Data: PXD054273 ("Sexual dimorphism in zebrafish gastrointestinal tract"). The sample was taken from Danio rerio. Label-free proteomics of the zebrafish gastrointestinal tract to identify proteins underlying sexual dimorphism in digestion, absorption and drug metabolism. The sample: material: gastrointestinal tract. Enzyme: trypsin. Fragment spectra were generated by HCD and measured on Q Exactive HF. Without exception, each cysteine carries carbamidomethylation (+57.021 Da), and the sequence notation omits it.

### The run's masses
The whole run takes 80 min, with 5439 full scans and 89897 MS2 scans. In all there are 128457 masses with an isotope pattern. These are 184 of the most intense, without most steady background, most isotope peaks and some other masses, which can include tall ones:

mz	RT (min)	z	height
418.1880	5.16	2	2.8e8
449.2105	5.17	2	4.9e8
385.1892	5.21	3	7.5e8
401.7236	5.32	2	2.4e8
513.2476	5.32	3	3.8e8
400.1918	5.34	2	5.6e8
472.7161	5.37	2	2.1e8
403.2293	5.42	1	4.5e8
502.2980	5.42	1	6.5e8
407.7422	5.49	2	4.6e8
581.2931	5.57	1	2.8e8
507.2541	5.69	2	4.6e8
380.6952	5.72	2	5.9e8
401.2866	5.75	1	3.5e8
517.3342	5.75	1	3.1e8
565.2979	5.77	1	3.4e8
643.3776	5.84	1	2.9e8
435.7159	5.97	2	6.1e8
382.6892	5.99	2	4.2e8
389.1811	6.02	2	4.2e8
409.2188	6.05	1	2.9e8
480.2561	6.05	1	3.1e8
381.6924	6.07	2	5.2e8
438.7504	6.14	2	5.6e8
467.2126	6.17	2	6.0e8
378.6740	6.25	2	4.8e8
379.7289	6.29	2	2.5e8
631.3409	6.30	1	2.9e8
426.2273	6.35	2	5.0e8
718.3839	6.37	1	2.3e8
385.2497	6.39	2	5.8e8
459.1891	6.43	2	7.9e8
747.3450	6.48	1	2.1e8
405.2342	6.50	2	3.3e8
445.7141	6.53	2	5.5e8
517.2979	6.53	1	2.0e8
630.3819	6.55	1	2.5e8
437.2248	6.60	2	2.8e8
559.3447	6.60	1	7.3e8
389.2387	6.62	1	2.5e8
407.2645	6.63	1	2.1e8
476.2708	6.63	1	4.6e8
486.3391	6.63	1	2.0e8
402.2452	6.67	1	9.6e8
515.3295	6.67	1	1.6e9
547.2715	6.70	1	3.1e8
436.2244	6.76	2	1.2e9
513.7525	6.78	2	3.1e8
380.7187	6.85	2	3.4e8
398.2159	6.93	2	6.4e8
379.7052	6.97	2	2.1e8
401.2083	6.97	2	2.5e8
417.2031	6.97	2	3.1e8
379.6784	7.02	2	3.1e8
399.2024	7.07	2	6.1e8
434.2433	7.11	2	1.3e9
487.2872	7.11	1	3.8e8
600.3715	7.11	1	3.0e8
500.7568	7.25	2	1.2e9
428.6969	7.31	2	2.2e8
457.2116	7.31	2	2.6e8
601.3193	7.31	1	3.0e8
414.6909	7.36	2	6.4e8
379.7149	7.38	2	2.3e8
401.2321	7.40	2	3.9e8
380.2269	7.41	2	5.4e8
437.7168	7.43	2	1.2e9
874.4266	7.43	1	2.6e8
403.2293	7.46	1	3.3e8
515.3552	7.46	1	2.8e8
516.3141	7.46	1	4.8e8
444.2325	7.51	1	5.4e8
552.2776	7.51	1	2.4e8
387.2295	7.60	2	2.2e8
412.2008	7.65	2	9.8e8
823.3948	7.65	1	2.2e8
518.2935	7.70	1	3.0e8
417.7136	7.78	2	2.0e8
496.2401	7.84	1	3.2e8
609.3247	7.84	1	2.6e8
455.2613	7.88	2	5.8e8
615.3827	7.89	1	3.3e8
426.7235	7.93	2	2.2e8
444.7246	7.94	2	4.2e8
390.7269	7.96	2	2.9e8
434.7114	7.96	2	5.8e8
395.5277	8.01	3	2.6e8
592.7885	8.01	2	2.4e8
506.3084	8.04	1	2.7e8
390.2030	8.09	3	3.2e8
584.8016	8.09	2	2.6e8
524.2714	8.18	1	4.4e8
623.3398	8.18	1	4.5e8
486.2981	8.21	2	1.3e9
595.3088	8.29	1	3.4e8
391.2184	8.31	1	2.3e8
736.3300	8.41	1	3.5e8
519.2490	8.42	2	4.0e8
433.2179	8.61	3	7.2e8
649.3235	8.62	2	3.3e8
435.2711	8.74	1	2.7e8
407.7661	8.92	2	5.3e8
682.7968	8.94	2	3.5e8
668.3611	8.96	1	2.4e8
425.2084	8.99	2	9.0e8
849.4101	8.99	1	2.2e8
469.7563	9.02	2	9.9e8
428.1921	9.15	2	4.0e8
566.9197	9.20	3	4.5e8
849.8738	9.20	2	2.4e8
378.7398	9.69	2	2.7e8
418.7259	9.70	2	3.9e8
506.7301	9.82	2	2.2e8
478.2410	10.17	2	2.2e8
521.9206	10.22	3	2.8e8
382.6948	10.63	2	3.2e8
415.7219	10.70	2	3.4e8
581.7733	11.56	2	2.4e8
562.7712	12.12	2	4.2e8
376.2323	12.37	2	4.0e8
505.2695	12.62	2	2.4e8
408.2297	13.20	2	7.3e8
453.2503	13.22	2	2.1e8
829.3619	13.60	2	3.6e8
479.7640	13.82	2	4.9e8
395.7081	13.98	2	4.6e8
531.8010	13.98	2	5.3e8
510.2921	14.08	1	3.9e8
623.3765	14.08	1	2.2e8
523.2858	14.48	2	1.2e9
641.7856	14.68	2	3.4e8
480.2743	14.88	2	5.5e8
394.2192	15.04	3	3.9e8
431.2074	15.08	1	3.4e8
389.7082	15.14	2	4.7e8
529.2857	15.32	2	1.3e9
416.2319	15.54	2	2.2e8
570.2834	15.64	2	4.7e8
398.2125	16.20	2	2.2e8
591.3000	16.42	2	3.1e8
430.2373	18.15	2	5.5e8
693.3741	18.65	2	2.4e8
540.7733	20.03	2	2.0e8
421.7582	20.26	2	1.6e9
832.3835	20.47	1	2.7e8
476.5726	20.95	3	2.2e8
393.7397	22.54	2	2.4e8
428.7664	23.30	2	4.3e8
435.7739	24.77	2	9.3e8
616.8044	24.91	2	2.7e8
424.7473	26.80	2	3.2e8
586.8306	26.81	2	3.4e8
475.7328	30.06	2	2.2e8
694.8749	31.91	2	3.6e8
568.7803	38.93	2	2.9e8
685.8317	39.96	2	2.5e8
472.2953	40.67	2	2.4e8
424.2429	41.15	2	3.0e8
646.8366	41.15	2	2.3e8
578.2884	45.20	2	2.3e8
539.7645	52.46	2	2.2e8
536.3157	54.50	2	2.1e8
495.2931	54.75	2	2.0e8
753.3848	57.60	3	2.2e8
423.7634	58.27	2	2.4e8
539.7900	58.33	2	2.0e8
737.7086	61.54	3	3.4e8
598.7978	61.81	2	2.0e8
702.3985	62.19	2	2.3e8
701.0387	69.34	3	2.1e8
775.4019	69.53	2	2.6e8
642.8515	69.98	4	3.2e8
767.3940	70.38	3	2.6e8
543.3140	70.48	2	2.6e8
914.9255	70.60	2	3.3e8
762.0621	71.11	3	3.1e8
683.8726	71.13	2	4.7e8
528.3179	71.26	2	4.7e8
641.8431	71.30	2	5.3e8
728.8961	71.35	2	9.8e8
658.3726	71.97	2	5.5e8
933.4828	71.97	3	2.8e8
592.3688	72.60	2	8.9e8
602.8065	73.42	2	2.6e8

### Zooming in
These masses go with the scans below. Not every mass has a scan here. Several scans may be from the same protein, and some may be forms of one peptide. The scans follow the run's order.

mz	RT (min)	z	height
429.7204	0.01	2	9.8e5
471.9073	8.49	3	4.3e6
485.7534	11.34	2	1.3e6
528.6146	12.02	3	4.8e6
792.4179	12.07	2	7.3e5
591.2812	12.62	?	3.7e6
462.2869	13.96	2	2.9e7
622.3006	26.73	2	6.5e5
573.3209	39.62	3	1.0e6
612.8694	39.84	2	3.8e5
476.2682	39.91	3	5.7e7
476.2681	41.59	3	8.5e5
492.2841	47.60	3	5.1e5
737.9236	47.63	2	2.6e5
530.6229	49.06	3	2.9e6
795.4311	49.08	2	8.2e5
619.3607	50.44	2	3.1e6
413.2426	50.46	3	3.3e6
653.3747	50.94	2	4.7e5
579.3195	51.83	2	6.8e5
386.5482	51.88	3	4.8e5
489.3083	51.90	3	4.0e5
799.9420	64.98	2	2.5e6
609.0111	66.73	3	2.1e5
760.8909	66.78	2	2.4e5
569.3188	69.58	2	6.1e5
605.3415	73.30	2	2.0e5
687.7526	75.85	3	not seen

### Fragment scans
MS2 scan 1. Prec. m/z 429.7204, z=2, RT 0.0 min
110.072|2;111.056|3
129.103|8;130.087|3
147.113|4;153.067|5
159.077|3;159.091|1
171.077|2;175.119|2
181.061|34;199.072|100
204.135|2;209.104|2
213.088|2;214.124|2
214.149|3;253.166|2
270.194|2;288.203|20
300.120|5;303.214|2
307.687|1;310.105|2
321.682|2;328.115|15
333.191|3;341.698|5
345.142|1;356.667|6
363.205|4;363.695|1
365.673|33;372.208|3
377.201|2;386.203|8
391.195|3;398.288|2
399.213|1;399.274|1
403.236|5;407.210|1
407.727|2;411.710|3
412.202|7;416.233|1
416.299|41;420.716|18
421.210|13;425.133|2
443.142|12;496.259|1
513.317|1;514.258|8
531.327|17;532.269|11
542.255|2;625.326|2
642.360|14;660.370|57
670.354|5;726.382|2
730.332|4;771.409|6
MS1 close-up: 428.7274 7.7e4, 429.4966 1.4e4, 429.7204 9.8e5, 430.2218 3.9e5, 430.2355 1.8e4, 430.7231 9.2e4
Call: DPDDIRK (99%)
Source protein: Microtubule organization protein AKNA isoform X1 (akna, A0AC58IAD5)
Peak labels: 147.113 is y1, 303.214 is y2, 416.299 is y3, 531.327 is y4, 372.208 is y6++, 213.088 is b2, 328.115 is b3, 443.142 is b4, 356.667 is b6++, 129.103 is y1-H2O, 130.087 is y1-NH3, 398.288 is y3-H2O, 399.274 is y3-NH3, 513.317 is y4-H2O, 726.382 is y6-NH3, 363.205 is y6-H2O++, 363.695 is y6-NH3++, 310.105 is b3-H2O, 425.133 is b4-H2O, 300.120 is a3, 420.716 is prec-H2O++, 421.210 is prec-NH3++

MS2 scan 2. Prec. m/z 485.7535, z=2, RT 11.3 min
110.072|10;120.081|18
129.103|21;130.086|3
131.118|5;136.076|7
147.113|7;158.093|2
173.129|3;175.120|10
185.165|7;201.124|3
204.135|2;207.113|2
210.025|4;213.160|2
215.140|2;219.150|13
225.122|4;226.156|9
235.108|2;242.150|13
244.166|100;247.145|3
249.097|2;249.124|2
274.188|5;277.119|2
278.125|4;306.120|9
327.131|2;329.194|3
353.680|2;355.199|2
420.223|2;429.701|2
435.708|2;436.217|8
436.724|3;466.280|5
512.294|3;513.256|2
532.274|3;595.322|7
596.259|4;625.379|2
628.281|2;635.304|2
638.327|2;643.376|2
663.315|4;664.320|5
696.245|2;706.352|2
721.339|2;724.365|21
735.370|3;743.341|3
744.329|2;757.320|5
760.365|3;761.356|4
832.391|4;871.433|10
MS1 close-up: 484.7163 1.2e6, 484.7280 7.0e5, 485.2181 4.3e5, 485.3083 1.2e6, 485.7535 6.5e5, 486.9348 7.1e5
Call: VFEEYRK (98%)
Source protein: Annexin (anxa5b, Q803A1)
Peak labels: 147.113 is y1, 466.280 is y3, 595.322 is y4, 724.365 is y5, 871.433 is y6, 436.217 is y6++, 247.145 is b2, 129.103 is y1-H2O, 130.086 is y1-NH3, 706.352 is y5-H2O, 353.680 is y5-H2O++, 219.150 is a2, 120.081 is Imm-F, 136.076 is Imm-Y

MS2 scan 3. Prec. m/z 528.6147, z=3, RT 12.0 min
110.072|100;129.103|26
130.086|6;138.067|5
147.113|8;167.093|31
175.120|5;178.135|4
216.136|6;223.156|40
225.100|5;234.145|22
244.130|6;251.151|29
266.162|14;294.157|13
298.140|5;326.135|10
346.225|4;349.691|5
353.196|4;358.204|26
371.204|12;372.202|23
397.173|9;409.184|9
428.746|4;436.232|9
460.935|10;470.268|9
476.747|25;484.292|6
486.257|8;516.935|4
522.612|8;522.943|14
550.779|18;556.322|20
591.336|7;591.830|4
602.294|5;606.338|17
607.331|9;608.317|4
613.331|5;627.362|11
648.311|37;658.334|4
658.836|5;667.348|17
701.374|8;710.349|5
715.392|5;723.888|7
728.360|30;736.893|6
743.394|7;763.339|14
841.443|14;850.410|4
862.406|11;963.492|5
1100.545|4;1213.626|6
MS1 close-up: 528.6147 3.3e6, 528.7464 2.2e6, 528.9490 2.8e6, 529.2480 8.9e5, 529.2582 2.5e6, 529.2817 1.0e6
Call: HIIQNHIDEIHSK (99%)
Source protein: Interferon-induced GTP-binding protein Mx isoform X1 (mxh, A0AB32TL74)
Peak labels: 147.113 is y1, 234.145 is y2, 371.204 is y3, 484.292 is y4, 613.331 is y5, 728.360 is y6, 841.443 is y7, 667.348 is y11++, 723.888 is y12++, 251.151 is b2, 606.338 is b5, 743.394 is b6, 372.202 is b6++, 428.746 is b7++, 486.257 is b8++, 1100.545 is b9, 550.779 is b9++, 1213.626 is b10, 129.103 is y1-H2O, 130.086 is y1-NH3, 216.136 is y2-H2O, 353.196 is y3-H2O, 710.349 is y6-H2O, 602.294 is y10-NH3++, 658.836 is y11-NH3++, 346.225 is b3-H2O, 223.156 is a2, 522.612 is prec-H2O+++, 522.943 is prec-NH3+++, 225.100 is HS internal, 110.072 is Imm-H

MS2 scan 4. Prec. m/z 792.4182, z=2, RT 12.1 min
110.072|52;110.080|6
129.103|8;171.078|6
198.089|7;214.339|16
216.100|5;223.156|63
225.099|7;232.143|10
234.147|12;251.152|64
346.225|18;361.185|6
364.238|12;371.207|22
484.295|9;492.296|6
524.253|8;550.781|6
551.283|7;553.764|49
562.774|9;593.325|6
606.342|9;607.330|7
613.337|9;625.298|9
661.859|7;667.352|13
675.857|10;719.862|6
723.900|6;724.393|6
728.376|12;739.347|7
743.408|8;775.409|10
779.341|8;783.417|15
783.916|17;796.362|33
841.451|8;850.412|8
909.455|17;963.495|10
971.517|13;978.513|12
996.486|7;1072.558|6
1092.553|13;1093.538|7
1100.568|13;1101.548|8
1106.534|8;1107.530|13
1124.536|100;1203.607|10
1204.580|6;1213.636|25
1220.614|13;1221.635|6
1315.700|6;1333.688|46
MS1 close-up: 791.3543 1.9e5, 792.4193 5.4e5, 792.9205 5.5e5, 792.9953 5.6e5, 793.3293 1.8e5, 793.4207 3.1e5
The same neutral mass as scan 3, at another charge and at about the same time. Recurring here: that scan's y2, y3, y4, y5, y6, y7, y11++ and y12++.
Call: HIIQNHIDEIHSK (99%)
Source protein: Interferon-induced GTP-binding protein Mx isoform X1 (mxh, A0AB32TL74)
Peak labels: 234.147 is y2, 371.207 is y3, 484.295 is y4, 613.337 is y5, 728.376 is y6, 841.451 is y7, 978.513 is y8, 1092.553 is y9, 1220.614 is y10, 1333.688 is y11, 667.352 is y11++, 723.900 is y12++, 251.152 is b2, 364.238 is b3, 492.296 is b4, 606.342 is b5, 743.408 is b6, 971.517 is b8, 1100.568 is b9, 550.781 is b9++, 1213.636 is b10, 607.330 is b10++, 675.857 is b11++, 129.103 is y1-H2O, 1203.607 is y10-NH3, 1315.700 is y11-H2O, 346.225 is b3-H2O, 223.156 is a2, 1072.558 is a9, 783.417 is prec-H2O++, 783.916 is prec-NH3++, 225.099 is HS internal, 110.072 is Imm-H, 551.283 is b9++ isotope

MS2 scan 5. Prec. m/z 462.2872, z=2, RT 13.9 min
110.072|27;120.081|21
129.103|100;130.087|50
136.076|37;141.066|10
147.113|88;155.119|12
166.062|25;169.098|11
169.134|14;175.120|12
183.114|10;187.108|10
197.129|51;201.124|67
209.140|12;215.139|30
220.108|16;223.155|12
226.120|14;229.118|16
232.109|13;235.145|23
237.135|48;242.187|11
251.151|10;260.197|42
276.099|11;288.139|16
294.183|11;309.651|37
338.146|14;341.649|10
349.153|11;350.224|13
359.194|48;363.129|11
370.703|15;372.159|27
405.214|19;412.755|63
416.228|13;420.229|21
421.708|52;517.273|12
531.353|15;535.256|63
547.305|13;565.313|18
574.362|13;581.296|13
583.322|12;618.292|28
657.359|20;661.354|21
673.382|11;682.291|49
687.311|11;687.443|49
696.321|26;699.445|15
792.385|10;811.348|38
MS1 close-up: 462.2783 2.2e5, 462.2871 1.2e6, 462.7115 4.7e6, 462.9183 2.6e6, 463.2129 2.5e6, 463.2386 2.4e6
Call: VHINTVIK (99%)
Source protein: Reticulon (rtn4a, Q4G5V9)
Peak labels: 147.113 is y1, 260.197 is y2, 574.362 is y5, 687.443 is y6, 412.755 is y7++, 237.135 is b2, 350.224 is b3, 565.313 is b5, 129.103 is y1-H2O, 130.087 is y1-NH3, 242.187 is y2-H2O, 547.305 is b5-H2O, 209.140 is a2, 110.072 is Imm-H

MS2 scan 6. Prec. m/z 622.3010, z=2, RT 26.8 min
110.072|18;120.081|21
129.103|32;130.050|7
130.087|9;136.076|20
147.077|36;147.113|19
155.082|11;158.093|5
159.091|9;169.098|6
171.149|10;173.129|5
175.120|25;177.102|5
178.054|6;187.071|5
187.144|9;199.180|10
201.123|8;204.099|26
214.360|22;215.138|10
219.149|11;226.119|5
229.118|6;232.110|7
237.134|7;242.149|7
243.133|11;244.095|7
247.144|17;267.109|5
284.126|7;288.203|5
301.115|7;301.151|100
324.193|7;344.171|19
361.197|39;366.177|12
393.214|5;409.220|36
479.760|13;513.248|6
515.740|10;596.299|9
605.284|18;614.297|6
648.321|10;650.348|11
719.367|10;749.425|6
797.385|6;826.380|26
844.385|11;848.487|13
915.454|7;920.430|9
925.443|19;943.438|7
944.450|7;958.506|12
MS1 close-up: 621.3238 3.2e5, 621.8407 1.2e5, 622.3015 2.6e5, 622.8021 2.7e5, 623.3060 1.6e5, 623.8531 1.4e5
Call: VHEFTETVPGQ (99%)
Source protein: Translation initiation factor eIF2B subunit gamma (eif2b3, Q7ZTY5)
Peak labels: 147.077 is y1, 204.099 is y2, 301.151 is y3, 237.134 is b2, 366.177 is b3, 513.248 is b4, 614.297 is b5, 844.385 is b7, 130.050 is y1-NH3, 187.071 is y2-NH3, 284.126 is y3-NH3, 826.380 is b7-H2O, 925.443 is b8-H2O, 110.072 is Imm-H, 120.081 is Imm-F

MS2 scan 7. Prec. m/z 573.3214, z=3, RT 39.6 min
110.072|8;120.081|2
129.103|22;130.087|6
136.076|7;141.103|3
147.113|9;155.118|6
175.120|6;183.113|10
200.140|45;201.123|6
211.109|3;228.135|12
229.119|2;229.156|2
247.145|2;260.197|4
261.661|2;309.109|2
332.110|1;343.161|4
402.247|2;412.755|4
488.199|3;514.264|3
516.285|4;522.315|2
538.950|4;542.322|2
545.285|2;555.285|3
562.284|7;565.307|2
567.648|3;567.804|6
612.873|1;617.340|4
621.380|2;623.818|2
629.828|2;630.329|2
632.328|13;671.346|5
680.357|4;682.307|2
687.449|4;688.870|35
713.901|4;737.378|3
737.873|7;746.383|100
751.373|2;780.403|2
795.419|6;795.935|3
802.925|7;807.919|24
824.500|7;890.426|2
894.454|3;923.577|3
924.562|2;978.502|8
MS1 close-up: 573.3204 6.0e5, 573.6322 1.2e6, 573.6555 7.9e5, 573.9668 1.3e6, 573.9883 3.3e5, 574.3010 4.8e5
Against scan 5, the neutral mass is about 794.38 Da heavier. The peaks in common include scan 5's y1, y2, y6 and y7++.
Call: KYSDSTLVHINTVIK (99%)
Source protein: Reticulon (rtn4a, Q4G5V9)
Peak labels: 147.113 is y1, 260.197 is y2, 687.449 is y6, 824.500 is y7, 412.755 is y7++, 923.577 is y8, 612.873 is y11++, 713.901 is y13++, 682.307 is b6, 894.454 is b8, 629.828 is b11++, 680.357 is b12++, 129.103 is y1-H2O, 130.087 is y1-NH3, 671.346 is b12-H2O++, 567.648 is prec-NH3+++, 110.072 is Imm-H, 136.076 is Imm-Y, 630.329 is b11++ isotope

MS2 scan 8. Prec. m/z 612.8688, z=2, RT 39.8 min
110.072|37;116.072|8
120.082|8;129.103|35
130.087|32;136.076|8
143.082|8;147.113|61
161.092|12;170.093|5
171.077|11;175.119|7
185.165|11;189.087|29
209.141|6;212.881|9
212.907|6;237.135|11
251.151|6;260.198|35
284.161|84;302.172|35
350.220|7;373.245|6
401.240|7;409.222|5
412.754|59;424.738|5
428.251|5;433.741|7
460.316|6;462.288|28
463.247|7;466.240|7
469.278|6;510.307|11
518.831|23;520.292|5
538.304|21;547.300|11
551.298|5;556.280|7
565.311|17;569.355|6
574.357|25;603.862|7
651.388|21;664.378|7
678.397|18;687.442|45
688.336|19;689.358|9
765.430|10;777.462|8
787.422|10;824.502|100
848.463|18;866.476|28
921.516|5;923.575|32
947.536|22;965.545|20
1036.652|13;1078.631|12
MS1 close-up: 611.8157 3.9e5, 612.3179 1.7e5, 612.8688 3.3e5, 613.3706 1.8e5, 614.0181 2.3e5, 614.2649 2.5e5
Compared with scan 5, this peptide measures about 301.16 Da heavier. The peaks in common include that scan's y1, y2, y5, y6 and y7++. Shifted by that mass: scan 5's b2 to 538.304 (b5 here), b3 to 651.388 (b6 here), b5 to 866.476 (b8 here).
Call: STLVHINTVIK (99%)
Source protein: Reticulon (rtn4a, Q4G5V9)
Peak labels: 147.113 is y1, 260.198 is y2, 460.316 is y4, 574.357 is y5, 687.442 is y6, 824.502 is y7, 412.754 is y7++, 923.575 is y8, 462.288 is y8++, 1036.652 is y9, 518.831 is y9++, 569.355 is y10++, 189.087 is b2, 302.172 is b3, 401.240 is b4, 538.304 is b5, 651.388 is b6, 765.430 is b7, 866.476 is b8, 433.741 is b8++, 965.545 is b9, 1078.631 is b10, 129.103 is y1-H2O, 130.087 is y1-NH3, 171.077 is b2-H2O, 284.161 is b3-H2O, 520.292 is b5-H2O, 848.463 is b8-H2O, 424.738 is b8-H2O++, 947.536 is b9-H2O, 161.092 is a2, 373.245 is a4, 510.307 is a5, 603.862 is prec-H2O++, 209.141 is VH-CO internal, 237.135 is VH internal, 251.151 is HI internal, 350.220 is LVH internal, 428.251 is INTV internal, 466.240 is HINT internal, 110.072 is Imm-H

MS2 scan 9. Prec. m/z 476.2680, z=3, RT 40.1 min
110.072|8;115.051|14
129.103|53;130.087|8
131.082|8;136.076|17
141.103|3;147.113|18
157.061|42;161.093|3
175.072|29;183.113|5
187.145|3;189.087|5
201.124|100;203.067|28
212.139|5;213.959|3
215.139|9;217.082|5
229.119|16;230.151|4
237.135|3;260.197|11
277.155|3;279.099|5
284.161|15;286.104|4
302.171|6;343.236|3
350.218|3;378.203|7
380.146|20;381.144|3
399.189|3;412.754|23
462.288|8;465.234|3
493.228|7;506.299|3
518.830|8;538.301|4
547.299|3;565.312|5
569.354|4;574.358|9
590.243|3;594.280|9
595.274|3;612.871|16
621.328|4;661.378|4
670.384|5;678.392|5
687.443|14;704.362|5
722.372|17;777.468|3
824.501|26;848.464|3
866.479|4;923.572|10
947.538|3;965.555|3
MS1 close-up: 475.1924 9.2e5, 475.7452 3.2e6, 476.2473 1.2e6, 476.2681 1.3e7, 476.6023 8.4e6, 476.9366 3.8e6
Compared with scan 8, the neutral mass is about 202.06 Da heavier. Recurring here: scan 8's y5, y6, y7, y7++, y8, y8++, y9++ and y10++.
Call: SDSTLVHINTVIK (99%)
Source protein: Reticulon (rtn4a, Q4G5V9)
Peak labels: 147.113 is y1, 260.197 is y2, 574.358 is y5, 687.443 is y6, 824.501 is y7, 412.754 is y7++, 923.572 is y8, 462.288 is y8++, 518.830 is y9++, 569.354 is y10++, 612.871 is y11++, 670.384 is y12++, 203.067 is b2, 129.103 is y1-H2O, 130.087 is y1-NH3, 661.378 is y12-H2O++, 175.072 is a2, 284.161 is STL-H2O internal, 302.171 is STL internal, 350.218 is LVH internal, 110.072 is Imm-H

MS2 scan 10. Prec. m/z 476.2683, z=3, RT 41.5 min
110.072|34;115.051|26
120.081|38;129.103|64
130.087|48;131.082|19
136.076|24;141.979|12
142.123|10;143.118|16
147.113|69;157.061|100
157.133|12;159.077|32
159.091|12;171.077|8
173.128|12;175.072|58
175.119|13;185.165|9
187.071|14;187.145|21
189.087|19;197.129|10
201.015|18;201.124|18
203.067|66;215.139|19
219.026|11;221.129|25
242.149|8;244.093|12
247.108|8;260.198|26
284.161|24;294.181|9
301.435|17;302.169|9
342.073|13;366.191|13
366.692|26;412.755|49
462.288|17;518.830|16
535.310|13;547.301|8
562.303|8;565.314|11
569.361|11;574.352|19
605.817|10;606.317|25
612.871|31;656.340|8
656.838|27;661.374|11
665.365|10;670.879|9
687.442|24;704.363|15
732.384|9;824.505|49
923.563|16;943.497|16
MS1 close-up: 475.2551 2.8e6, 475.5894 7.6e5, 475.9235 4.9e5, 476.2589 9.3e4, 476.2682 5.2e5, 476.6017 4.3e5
Same precursor as scan 9. Recurring here: scan 9's y6, y7, y7++, y8, y8++, y9++, y10++ and y11++.
Call: SDSTLVHINTVIK (99%)
Source protein: Reticulon (rtn4a, Q4G5V9)
Peak labels: 147.113 is y1, 260.198 is y2, 574.352 is y5, 687.442 is y6, 824.505 is y7, 412.755 is y7++, 923.563 is y8, 462.288 is y8++, 518.830 is y9++, 569.361 is y10++, 612.871 is y11++, 203.067 is b2, 129.103 is y1-H2O, 130.087 is y1-NH3, 661.374 is y12-H2O++, 175.072 is a2, 110.072 is Imm-H

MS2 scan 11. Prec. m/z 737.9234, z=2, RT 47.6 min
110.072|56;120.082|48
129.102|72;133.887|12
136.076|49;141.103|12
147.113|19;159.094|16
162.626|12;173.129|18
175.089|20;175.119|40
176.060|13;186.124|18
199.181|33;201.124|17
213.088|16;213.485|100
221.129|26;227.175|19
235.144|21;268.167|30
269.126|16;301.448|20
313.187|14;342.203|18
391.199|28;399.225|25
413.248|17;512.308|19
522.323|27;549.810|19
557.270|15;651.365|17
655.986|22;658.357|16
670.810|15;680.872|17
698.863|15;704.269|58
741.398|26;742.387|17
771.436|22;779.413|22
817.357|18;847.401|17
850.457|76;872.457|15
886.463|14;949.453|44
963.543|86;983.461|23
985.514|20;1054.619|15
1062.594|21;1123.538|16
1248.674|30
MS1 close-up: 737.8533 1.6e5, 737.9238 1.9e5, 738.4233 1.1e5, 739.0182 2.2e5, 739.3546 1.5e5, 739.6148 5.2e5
Call: ILDAVIAQEPLHR (99%)
Source protein: 116 kDa U5 small nuclear ribonucleoprotein component isoform X1 (eftud2, A0AC58IHT3)
Peak labels: 175.119 is y1, 522.323 is y4, 651.365 is y5, 779.413 is y6, 850.457 is y7, 963.543 is y8, 1062.594 is y9, 1248.674 is y11, 227.175 is b2, 342.203 is b3, 512.308 is b5, 199.181 is a2, 313.187 is IAQ internal, 399.225 is LDAV internal, 110.072 is Imm-H

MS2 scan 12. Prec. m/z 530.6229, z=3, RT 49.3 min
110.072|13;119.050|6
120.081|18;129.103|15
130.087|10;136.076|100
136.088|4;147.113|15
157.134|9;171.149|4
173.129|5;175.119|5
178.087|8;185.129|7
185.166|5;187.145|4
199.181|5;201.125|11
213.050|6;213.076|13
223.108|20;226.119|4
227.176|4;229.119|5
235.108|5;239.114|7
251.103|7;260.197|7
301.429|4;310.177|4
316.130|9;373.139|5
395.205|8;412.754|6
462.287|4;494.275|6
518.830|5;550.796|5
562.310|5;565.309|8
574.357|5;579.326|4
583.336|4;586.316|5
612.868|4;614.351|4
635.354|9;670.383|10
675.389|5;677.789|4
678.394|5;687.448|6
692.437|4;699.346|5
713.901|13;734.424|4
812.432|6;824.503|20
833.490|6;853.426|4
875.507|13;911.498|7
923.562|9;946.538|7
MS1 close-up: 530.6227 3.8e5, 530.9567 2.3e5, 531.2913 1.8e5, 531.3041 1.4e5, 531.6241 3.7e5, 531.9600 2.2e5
Compared with scan 7, this peptide measures about 128.10 Da lighter. Shared peaks include scan 7's y1, y2, y6, y7, y7++, y8, y11++ and y13++.
Call: YSDSTLVHINTVIK (99%)
Source protein: Reticulon (rtn4a, Q4G5V9)
Peak labels: 147.113 is y1, 260.197 is y2, 574.357 is y5, 687.448 is y6, 824.503 is y7, 412.754 is y7++, 923.562 is y8, 462.287 is y8++, 518.830 is y9++, 612.868 is y11++, 670.383 is y12++, 713.901 is y13++, 251.103 is b2, 129.103 is y1-H2O, 130.087 is y1-NH3, 223.108 is a2, 173.129 is TV-CO internal, 201.125 is TV internal, 110.072 is Imm-H, 136.076 is Imm-Y

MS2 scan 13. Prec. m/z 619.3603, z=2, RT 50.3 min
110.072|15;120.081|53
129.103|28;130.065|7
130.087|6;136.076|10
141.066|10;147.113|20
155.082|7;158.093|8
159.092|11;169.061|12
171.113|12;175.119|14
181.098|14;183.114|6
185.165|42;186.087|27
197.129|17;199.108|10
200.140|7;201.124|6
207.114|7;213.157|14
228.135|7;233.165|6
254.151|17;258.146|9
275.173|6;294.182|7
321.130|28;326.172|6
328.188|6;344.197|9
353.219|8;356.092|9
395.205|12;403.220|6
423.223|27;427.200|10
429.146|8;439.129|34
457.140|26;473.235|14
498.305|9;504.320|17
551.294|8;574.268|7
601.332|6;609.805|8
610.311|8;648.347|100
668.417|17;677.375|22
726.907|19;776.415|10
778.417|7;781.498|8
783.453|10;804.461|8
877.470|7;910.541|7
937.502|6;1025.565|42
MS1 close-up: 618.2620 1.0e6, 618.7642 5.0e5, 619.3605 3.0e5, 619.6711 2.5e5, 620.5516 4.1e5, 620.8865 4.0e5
Call: VLDELGIHLTK (99%)
Source protein: 116 kDa U5 small nuclear ribonucleoprotein component isoform X1 (eftud2, A0AC58IHT3)
Peak labels: 147.113 is y1, 498.305 is y4, 668.417 is y6, 781.498 is y7, 910.541 is y8, 1025.565 is y9, 213.157 is b2, 328.188 is b3, 877.470 is b8, 129.103 is y1-H2O, 130.087 is y1-NH3, 185.165 is a2, 110.072 is Imm-H

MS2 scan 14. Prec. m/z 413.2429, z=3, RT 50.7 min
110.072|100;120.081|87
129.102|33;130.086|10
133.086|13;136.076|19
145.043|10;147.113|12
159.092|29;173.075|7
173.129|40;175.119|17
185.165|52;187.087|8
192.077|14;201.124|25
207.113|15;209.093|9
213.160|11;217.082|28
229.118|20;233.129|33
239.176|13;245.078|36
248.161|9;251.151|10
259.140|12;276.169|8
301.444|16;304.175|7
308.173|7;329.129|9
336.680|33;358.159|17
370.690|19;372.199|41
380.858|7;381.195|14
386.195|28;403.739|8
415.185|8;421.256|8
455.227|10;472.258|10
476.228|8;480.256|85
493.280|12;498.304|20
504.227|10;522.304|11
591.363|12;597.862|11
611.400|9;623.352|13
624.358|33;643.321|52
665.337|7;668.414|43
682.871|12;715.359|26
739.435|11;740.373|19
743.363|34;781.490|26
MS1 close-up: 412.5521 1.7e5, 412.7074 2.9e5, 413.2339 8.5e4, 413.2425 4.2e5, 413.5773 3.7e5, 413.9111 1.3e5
Same neutral mass as scan 13, in a different charge state and at about the same time. The peaks in common include scan 13's b2, y1, y4, y6 and y7.
Call: VLDELGIHLTK (99%)
Source protein: 116 kDa U5 small nuclear ribonucleoprotein component isoform X1 (eftud2, A0AC58IHT3)
Peak labels: 147.113 is y1, 248.161 is y2, 498.304 is y4, 668.414 is y6, 781.490 is y7, 213.160 is b2, 129.102 is y1-H2O, 130.086 is y1-NH3, 185.165 is a2, 308.173 is GIH internal, 358.159 is LDE internal, 415.185 is DELG internal, 421.256 is LGIH internal, 110.072 is Imm-H

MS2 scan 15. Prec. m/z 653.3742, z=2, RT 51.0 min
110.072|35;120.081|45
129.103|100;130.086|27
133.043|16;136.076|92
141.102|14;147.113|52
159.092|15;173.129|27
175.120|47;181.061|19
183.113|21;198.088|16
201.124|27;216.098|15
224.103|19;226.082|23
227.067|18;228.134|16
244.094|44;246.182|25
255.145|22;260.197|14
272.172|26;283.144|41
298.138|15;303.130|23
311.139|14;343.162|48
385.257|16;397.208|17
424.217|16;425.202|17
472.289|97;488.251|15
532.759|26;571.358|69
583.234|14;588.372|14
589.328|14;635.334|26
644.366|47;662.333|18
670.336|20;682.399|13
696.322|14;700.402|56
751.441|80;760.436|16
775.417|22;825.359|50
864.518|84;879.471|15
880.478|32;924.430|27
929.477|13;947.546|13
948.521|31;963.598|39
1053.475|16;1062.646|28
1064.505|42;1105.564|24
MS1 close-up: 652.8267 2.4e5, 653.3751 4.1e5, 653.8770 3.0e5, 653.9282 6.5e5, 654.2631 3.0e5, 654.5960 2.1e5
Call: QDVVIYQTIVK (99%)
Source protein: 5-hydroxymethyl-dUMP N-hydrolase (dnph1, B8A556)
Peak labels: 147.113 is y1, 246.182 is y2, 588.372 is y5, 751.441 is y6, 864.518 is y7, 963.598 is y8, 1062.646 is y9, 244.094 is b2, 343.162 is b3, 129.103 is y1-H2O, 130.086 is y1-NH3, 226.082 is b2-H2O, 227.067 is b2-NH3, 424.217 is b4-H2O, 425.202 is b4-NH3, 929.477 is b8-H2O, 216.098 is a2, 644.366 is prec-H2O++, 136.076 is Imm-Y

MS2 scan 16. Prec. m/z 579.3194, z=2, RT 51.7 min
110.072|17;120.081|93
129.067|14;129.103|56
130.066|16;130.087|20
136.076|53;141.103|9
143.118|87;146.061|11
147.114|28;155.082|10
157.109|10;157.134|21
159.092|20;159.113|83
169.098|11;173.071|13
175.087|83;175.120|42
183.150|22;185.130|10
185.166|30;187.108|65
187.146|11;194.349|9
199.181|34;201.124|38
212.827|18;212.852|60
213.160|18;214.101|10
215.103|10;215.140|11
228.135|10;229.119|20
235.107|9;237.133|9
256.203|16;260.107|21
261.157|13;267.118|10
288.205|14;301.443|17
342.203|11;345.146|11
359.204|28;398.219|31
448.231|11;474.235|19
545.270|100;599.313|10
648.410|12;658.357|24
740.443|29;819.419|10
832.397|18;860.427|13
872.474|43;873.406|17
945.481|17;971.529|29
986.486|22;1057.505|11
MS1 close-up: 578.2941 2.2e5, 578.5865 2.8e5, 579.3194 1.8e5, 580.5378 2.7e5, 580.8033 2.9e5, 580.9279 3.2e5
Call: SVVDFLVHNK (95%)
Source protein: Translation initiation factor eIF2B subunit gamma (eif2b3, Q7ZTY5)
Peak labels: 147.114 is y1, 261.157 is y2, 398.219 is y3, 872.474 is y7, 971.529 is y8, 187.108 is b2, 129.103 is y1-H2O, 130.087 is y1-NH3, 169.098 is b2-H2O, 159.113 is a2, 110.072 is Imm-H, 120.081 is Imm-F

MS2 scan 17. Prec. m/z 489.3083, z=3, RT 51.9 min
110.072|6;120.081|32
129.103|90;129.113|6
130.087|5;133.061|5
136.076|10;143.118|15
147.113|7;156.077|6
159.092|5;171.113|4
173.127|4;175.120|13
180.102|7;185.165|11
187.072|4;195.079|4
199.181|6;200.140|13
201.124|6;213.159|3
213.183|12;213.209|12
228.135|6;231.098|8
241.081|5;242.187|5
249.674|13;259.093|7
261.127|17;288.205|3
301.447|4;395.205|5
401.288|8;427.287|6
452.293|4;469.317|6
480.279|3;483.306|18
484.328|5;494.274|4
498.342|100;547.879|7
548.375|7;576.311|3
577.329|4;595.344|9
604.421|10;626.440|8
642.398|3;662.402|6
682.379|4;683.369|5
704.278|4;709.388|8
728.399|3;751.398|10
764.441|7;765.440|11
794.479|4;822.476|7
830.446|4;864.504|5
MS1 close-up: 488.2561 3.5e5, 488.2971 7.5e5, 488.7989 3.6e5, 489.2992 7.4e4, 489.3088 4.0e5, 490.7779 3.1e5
Call: EELKLNIKPLLR (99%)
Source protein: 116 kDa U5 small nuclear ribonucleoprotein component isoform X1 (eftud2, A0AC58IHT3)
Peak labels: 175.120 is y1, 288.205 is y2, 401.288 is y3, 498.342 is y4, 249.674 is y4++, 626.440 is y5, 427.287 is y7++, 547.879 is y9++, 604.421 is y10++, 259.093 is b2, 241.081 is b2-H2O, 595.344 is b5-H2O, 709.388 is b6-H2O, 822.476 is b7-H2O, 231.098 is a2, 483.306 is prec-H2O+++, 469.317 is LKLN internal, 129.113 is Imm-R, 548.375 is y9++ isotope

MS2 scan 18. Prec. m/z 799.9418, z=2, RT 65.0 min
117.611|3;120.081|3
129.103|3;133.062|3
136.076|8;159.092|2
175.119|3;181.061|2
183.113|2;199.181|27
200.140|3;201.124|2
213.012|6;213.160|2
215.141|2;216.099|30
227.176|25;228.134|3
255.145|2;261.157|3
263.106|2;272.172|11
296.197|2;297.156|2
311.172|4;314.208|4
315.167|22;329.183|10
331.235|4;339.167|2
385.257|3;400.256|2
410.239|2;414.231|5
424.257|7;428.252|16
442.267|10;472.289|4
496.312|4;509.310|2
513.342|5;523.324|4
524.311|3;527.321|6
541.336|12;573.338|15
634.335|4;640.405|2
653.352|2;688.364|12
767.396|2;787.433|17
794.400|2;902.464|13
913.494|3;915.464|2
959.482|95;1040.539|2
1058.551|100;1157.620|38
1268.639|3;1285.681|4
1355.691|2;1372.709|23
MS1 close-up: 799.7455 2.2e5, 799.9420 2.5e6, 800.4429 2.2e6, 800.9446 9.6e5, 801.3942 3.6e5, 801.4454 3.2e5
Call: ILSQVVGDVDTSLPR (99%)
Source protein: 116 kDa U5 small nuclear ribonucleoprotein component isoform X1 (eftud2, A0AC58IHT3)
Peak labels: 175.119 is y1, 272.172 is y2, 385.257 is y3, 472.289 is y4, 573.338 is y5, 688.364 is y6, 787.433 is y7, 902.464 is y8, 959.482 is y9, 1058.551 is y10, 1157.620 is y11, 1285.681 is y12, 1372.709 is y13, 227.176 is b2, 314.208 is b3, 442.267 is b4, 541.336 is b5, 640.405 is b6, 255.145 is y2-NH3, 1040.539 is y10-H2O, 634.335 is y12-H2O++, 1355.691 is y13-NH3, 296.197 is b3-H2O, 424.257 is b4-H2O, 523.324 is b5-H2O, 524.311 is b5-NH3, 199.181 is a2, 513.342 is a5, 183.113 is LS-H2O internal, 200.140 is QV-CO internal, 201.124 is LS internal, 216.099 is SQ internal, 228.134 is QV internal, 297.156 is SQV-H2O internal, 311.172 is LSQ-H2O internal, 315.167 is SQV internal, 329.183 is LSQ internal, 428.252 is LSQV internal

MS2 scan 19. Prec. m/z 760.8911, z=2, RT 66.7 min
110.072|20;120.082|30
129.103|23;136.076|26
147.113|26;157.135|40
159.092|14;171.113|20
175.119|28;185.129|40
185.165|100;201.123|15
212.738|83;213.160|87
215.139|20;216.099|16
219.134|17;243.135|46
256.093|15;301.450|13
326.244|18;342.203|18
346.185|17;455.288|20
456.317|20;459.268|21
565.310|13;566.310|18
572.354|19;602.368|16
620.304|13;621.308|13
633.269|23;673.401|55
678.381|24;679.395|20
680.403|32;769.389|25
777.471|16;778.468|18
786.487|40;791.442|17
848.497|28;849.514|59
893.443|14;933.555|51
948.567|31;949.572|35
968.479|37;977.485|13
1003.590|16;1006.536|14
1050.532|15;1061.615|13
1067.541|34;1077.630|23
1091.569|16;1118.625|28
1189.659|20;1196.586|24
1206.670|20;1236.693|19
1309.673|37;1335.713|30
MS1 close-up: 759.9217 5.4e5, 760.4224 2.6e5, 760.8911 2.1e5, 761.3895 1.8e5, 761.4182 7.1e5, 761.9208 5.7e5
Call: GTDEGQFITILGNR (99%)
Source protein: Annexin (anxa5b, Q803A1)
Peak labels: 175.119 is y1, 346.185 is y3, 459.268 is y4, 572.354 is y5, 673.401 is y6, 786.487 is y7, 933.555 is y8, 1061.615 is y9, 1118.625 is y10, 256.093 is b3-H2O, 120.082 is Imm-F

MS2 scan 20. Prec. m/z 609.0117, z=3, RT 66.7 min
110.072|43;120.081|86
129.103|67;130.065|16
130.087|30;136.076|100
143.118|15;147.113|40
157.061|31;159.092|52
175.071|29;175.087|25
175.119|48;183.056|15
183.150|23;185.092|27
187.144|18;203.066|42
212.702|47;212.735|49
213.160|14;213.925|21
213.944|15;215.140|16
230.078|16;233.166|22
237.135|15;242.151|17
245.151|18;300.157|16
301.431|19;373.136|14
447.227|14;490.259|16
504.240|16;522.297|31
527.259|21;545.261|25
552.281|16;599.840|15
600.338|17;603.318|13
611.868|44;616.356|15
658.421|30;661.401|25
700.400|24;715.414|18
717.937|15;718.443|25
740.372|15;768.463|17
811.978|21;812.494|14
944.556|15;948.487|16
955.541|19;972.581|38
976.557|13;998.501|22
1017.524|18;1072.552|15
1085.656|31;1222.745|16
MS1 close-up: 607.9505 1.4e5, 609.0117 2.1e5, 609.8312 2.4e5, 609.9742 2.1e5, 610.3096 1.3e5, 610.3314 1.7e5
Compared with scan 10, the neutral mass is about 398.23 Da heavier. Shared peaks include that scan's b2. Shifted by that mass, divided by the ion's charge: that scan's y2 to 658.421 (y5 here), y5 to 972.581 (y8 here), y6 to 1085.656 (y9 here), y7 to 1222.745 (y10 here), y7++ to 611.868 (y10++ here).
Call: SDSTLVHINTVIKELR (99%)
Source protein: Reticulon (rtn4a, Q4G5V9)
Peak labels: 175.119 is y1, 658.421 is y5, 972.581 is y8, 1085.656 is y9, 1222.745 is y10, 611.868 is y10++, 661.401 is y11++, 717.937 is y12++, 768.463 is y13++, 811.978 is y14++, 203.066 is b2, 504.240 is b5, 740.372 is b7, 955.541 is y8-NH3, 373.136 is b4-H2O, 175.071 is a2, 110.072 is Imm-H, 718.443 is y12++ isotope

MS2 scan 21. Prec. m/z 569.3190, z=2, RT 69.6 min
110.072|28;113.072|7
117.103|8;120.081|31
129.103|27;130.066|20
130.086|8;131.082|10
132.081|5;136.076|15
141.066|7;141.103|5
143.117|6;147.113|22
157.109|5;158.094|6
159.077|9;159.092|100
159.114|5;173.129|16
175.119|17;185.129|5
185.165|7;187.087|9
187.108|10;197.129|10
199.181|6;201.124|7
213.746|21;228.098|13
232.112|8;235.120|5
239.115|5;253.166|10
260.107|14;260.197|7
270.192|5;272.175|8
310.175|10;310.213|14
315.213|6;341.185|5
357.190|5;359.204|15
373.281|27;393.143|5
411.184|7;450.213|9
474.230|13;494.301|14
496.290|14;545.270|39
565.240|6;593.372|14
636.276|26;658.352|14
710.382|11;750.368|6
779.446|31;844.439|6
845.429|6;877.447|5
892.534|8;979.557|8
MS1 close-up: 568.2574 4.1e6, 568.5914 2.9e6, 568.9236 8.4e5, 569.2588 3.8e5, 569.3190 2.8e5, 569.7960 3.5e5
Call: GTSLWVALYK (99%)
Source protein: Collagen alpha-2(VIII) chain isoform X1 (col8a2, A0AC58HZA0)
Peak labels: 147.113 is y1, 310.175 is y2, 494.301 is y4, 593.372 is y5, 779.446 is y6, 892.534 is y7, 979.557 is y8, 159.077 is b2, 545.270 is b5, 129.103 is y1-H2O, 130.086 is y1-NH3, 141.066 is b2-H2O, 228.098 is b3-H2O, 341.185 is b4-H2O, 131.082 is a2, 357.190 is WVA internal, 136.076 is Imm-Y, 159.092 is Imm-W

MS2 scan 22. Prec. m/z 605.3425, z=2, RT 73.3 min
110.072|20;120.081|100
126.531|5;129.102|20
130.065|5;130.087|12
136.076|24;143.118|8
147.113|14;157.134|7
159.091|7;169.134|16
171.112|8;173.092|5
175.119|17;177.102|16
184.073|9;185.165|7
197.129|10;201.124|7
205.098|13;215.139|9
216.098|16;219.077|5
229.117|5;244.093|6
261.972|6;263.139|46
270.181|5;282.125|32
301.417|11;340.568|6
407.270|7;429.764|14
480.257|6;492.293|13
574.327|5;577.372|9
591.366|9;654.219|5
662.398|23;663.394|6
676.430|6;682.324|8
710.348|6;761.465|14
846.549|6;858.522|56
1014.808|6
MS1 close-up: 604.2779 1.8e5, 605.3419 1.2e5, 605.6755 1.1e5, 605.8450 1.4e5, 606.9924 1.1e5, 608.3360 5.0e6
Call: GFFPVAVGFIR (99%)
Source protein: Golgi transport 1Bb (golt1bb, Q4V8Q4)
Peak labels: 175.119 is y1, 492.293 is y4, 591.366 is y5, 662.398 is y6, 761.465 is y7, 858.522 is y8, 429.764 is y8++, 205.098 is b2, 177.102 is a2, 143.118 is VA-CO internal, 169.134 is PV-CO internal, 171.112 is VA internal, 197.129 is PV internal, 270.181 is VAV internal, 120.081 is Imm-F

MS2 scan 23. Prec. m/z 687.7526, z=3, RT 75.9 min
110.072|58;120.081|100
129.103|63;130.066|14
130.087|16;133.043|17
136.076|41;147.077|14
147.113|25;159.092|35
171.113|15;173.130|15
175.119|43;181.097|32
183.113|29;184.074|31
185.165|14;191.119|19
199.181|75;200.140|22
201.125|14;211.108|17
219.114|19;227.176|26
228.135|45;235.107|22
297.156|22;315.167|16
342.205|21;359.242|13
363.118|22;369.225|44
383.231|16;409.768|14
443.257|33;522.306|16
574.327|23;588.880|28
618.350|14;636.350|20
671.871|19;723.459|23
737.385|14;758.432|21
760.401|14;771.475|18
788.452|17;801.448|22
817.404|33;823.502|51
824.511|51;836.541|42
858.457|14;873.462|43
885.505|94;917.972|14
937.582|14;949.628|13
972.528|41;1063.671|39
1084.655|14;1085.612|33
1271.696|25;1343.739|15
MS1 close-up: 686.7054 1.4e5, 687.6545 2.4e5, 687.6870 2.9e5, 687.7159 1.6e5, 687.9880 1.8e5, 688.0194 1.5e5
Call: RVPILGSLLNLPGISGLVDK (90%)
Source protein: Golgi transport 1Bb (golt1bb, Q4V8Q4)
Peak labels: 147.113 is y1, 618.350 is y6, 788.452 is y8, 885.505 is y9, 443.257 is y9++, 723.459 is b7, 836.541 is b8, 949.628 is b9, 1063.671 is b10, 588.880 is b11++, 129.103 is y1-H2O, 130.087 is y1-NH3, 120.081 is b2-NH3++, 409.768 is b8-H2O++
Probably co-isolated: LNSLCMAWLVDHVYAIR (3+), giving 175.119 is y1, 228.135 is b2, 315.167 is b3, 359.242 is y3, 522.306 is y4, 758.432 is y6, 873.462 is y7, 972.528 is y8, 1085.612 is y9, 1271.696 is y10

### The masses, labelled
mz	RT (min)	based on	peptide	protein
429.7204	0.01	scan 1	DPDDIRK	akna
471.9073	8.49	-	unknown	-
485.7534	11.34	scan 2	VFEEYRK	anxa5b
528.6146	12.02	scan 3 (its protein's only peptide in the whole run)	HIIQNHIDEIHSK	mxh (rests on one peptide)
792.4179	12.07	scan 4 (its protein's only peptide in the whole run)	HIIQNHIDEIHSK	mxh (rests on one peptide)
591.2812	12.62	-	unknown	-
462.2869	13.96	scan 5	VHINTVIK	rtn4a
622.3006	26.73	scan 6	VHEFTETVPGQ	eif2b3
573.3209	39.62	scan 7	KYSDSTLVHINTVIK	rtn4a
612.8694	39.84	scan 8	STLVHINTVIK	rtn4a
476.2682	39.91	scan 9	SDSTLVHINTVIK	rtn4a
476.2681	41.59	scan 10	SDSTLVHINTVIK	rtn4a
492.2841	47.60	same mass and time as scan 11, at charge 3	ILDAVIAQEPLHR	eftud2
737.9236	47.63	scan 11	ILDAVIAQEPLHR	eftud2
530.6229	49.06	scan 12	YSDSTLVHINTVIK	rtn4a
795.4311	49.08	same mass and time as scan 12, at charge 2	YSDSTLVHINTVIK	rtn4a
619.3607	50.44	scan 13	VLDELGIHLTK	eftud2
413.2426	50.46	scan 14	VLDELGIHLTK	eftud2
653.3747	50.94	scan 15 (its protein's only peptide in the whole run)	QDVVIYQTIVK	dnph1 (rests on one peptide)
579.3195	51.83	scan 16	SVVDFLVHNK	eif2b3
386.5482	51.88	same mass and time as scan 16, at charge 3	SVVDFLVHNK	eif2b3
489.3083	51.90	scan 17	EELKLNIKPLLR	eftud2
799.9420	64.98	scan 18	ILSQVVGDVDTSLPR	eftud2
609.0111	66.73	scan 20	SDSTLVHINTVIKELR	rtn4a
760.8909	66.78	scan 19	GTDEGQFITILGNR	anxa5b
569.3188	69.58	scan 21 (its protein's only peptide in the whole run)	GTSLWVALYK	col8a2 (rests on one peptide)
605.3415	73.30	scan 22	GFFPVAVGFIR	golt1bb
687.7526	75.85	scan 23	RVPILGSLLNLPGISGLVDK	golt1bb

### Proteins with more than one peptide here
- Scans 2 and 19: 2 peptides of Annexin (anxa5b, Q803A1). These scans cover residues 184-197 and 205-211 of its 317 residues.
- Scans 5, 7, 8, 9, 10, 12 and 20: 6 peptides of Reticulon (rtn4a, Q4G5V9). These scans cover residues 110-127 of its 212 residues.
- Scans 6 and 16: 2 peptides of Translation initiation factor eIF2B subunit gamma (eif2b3, Q7ZTY5). These scans cover residues 139-149 and 214-223 of its 453 residues.
- Scans 11, 13, 14, 17 and 18: 4 peptides of 116 kDa U5 small nuclear ribonucleoprotein component isoform X1 (eftud2, A0AC58IHT3). These scans cover residues 381-418 and 792-804 of its 973 residues.
- Scans 22 and 23: 2 peptides of Golgi transport 1Bb (golt1bb, Q4V8Q4). These scans cover residues 100-130 of its 138 residues.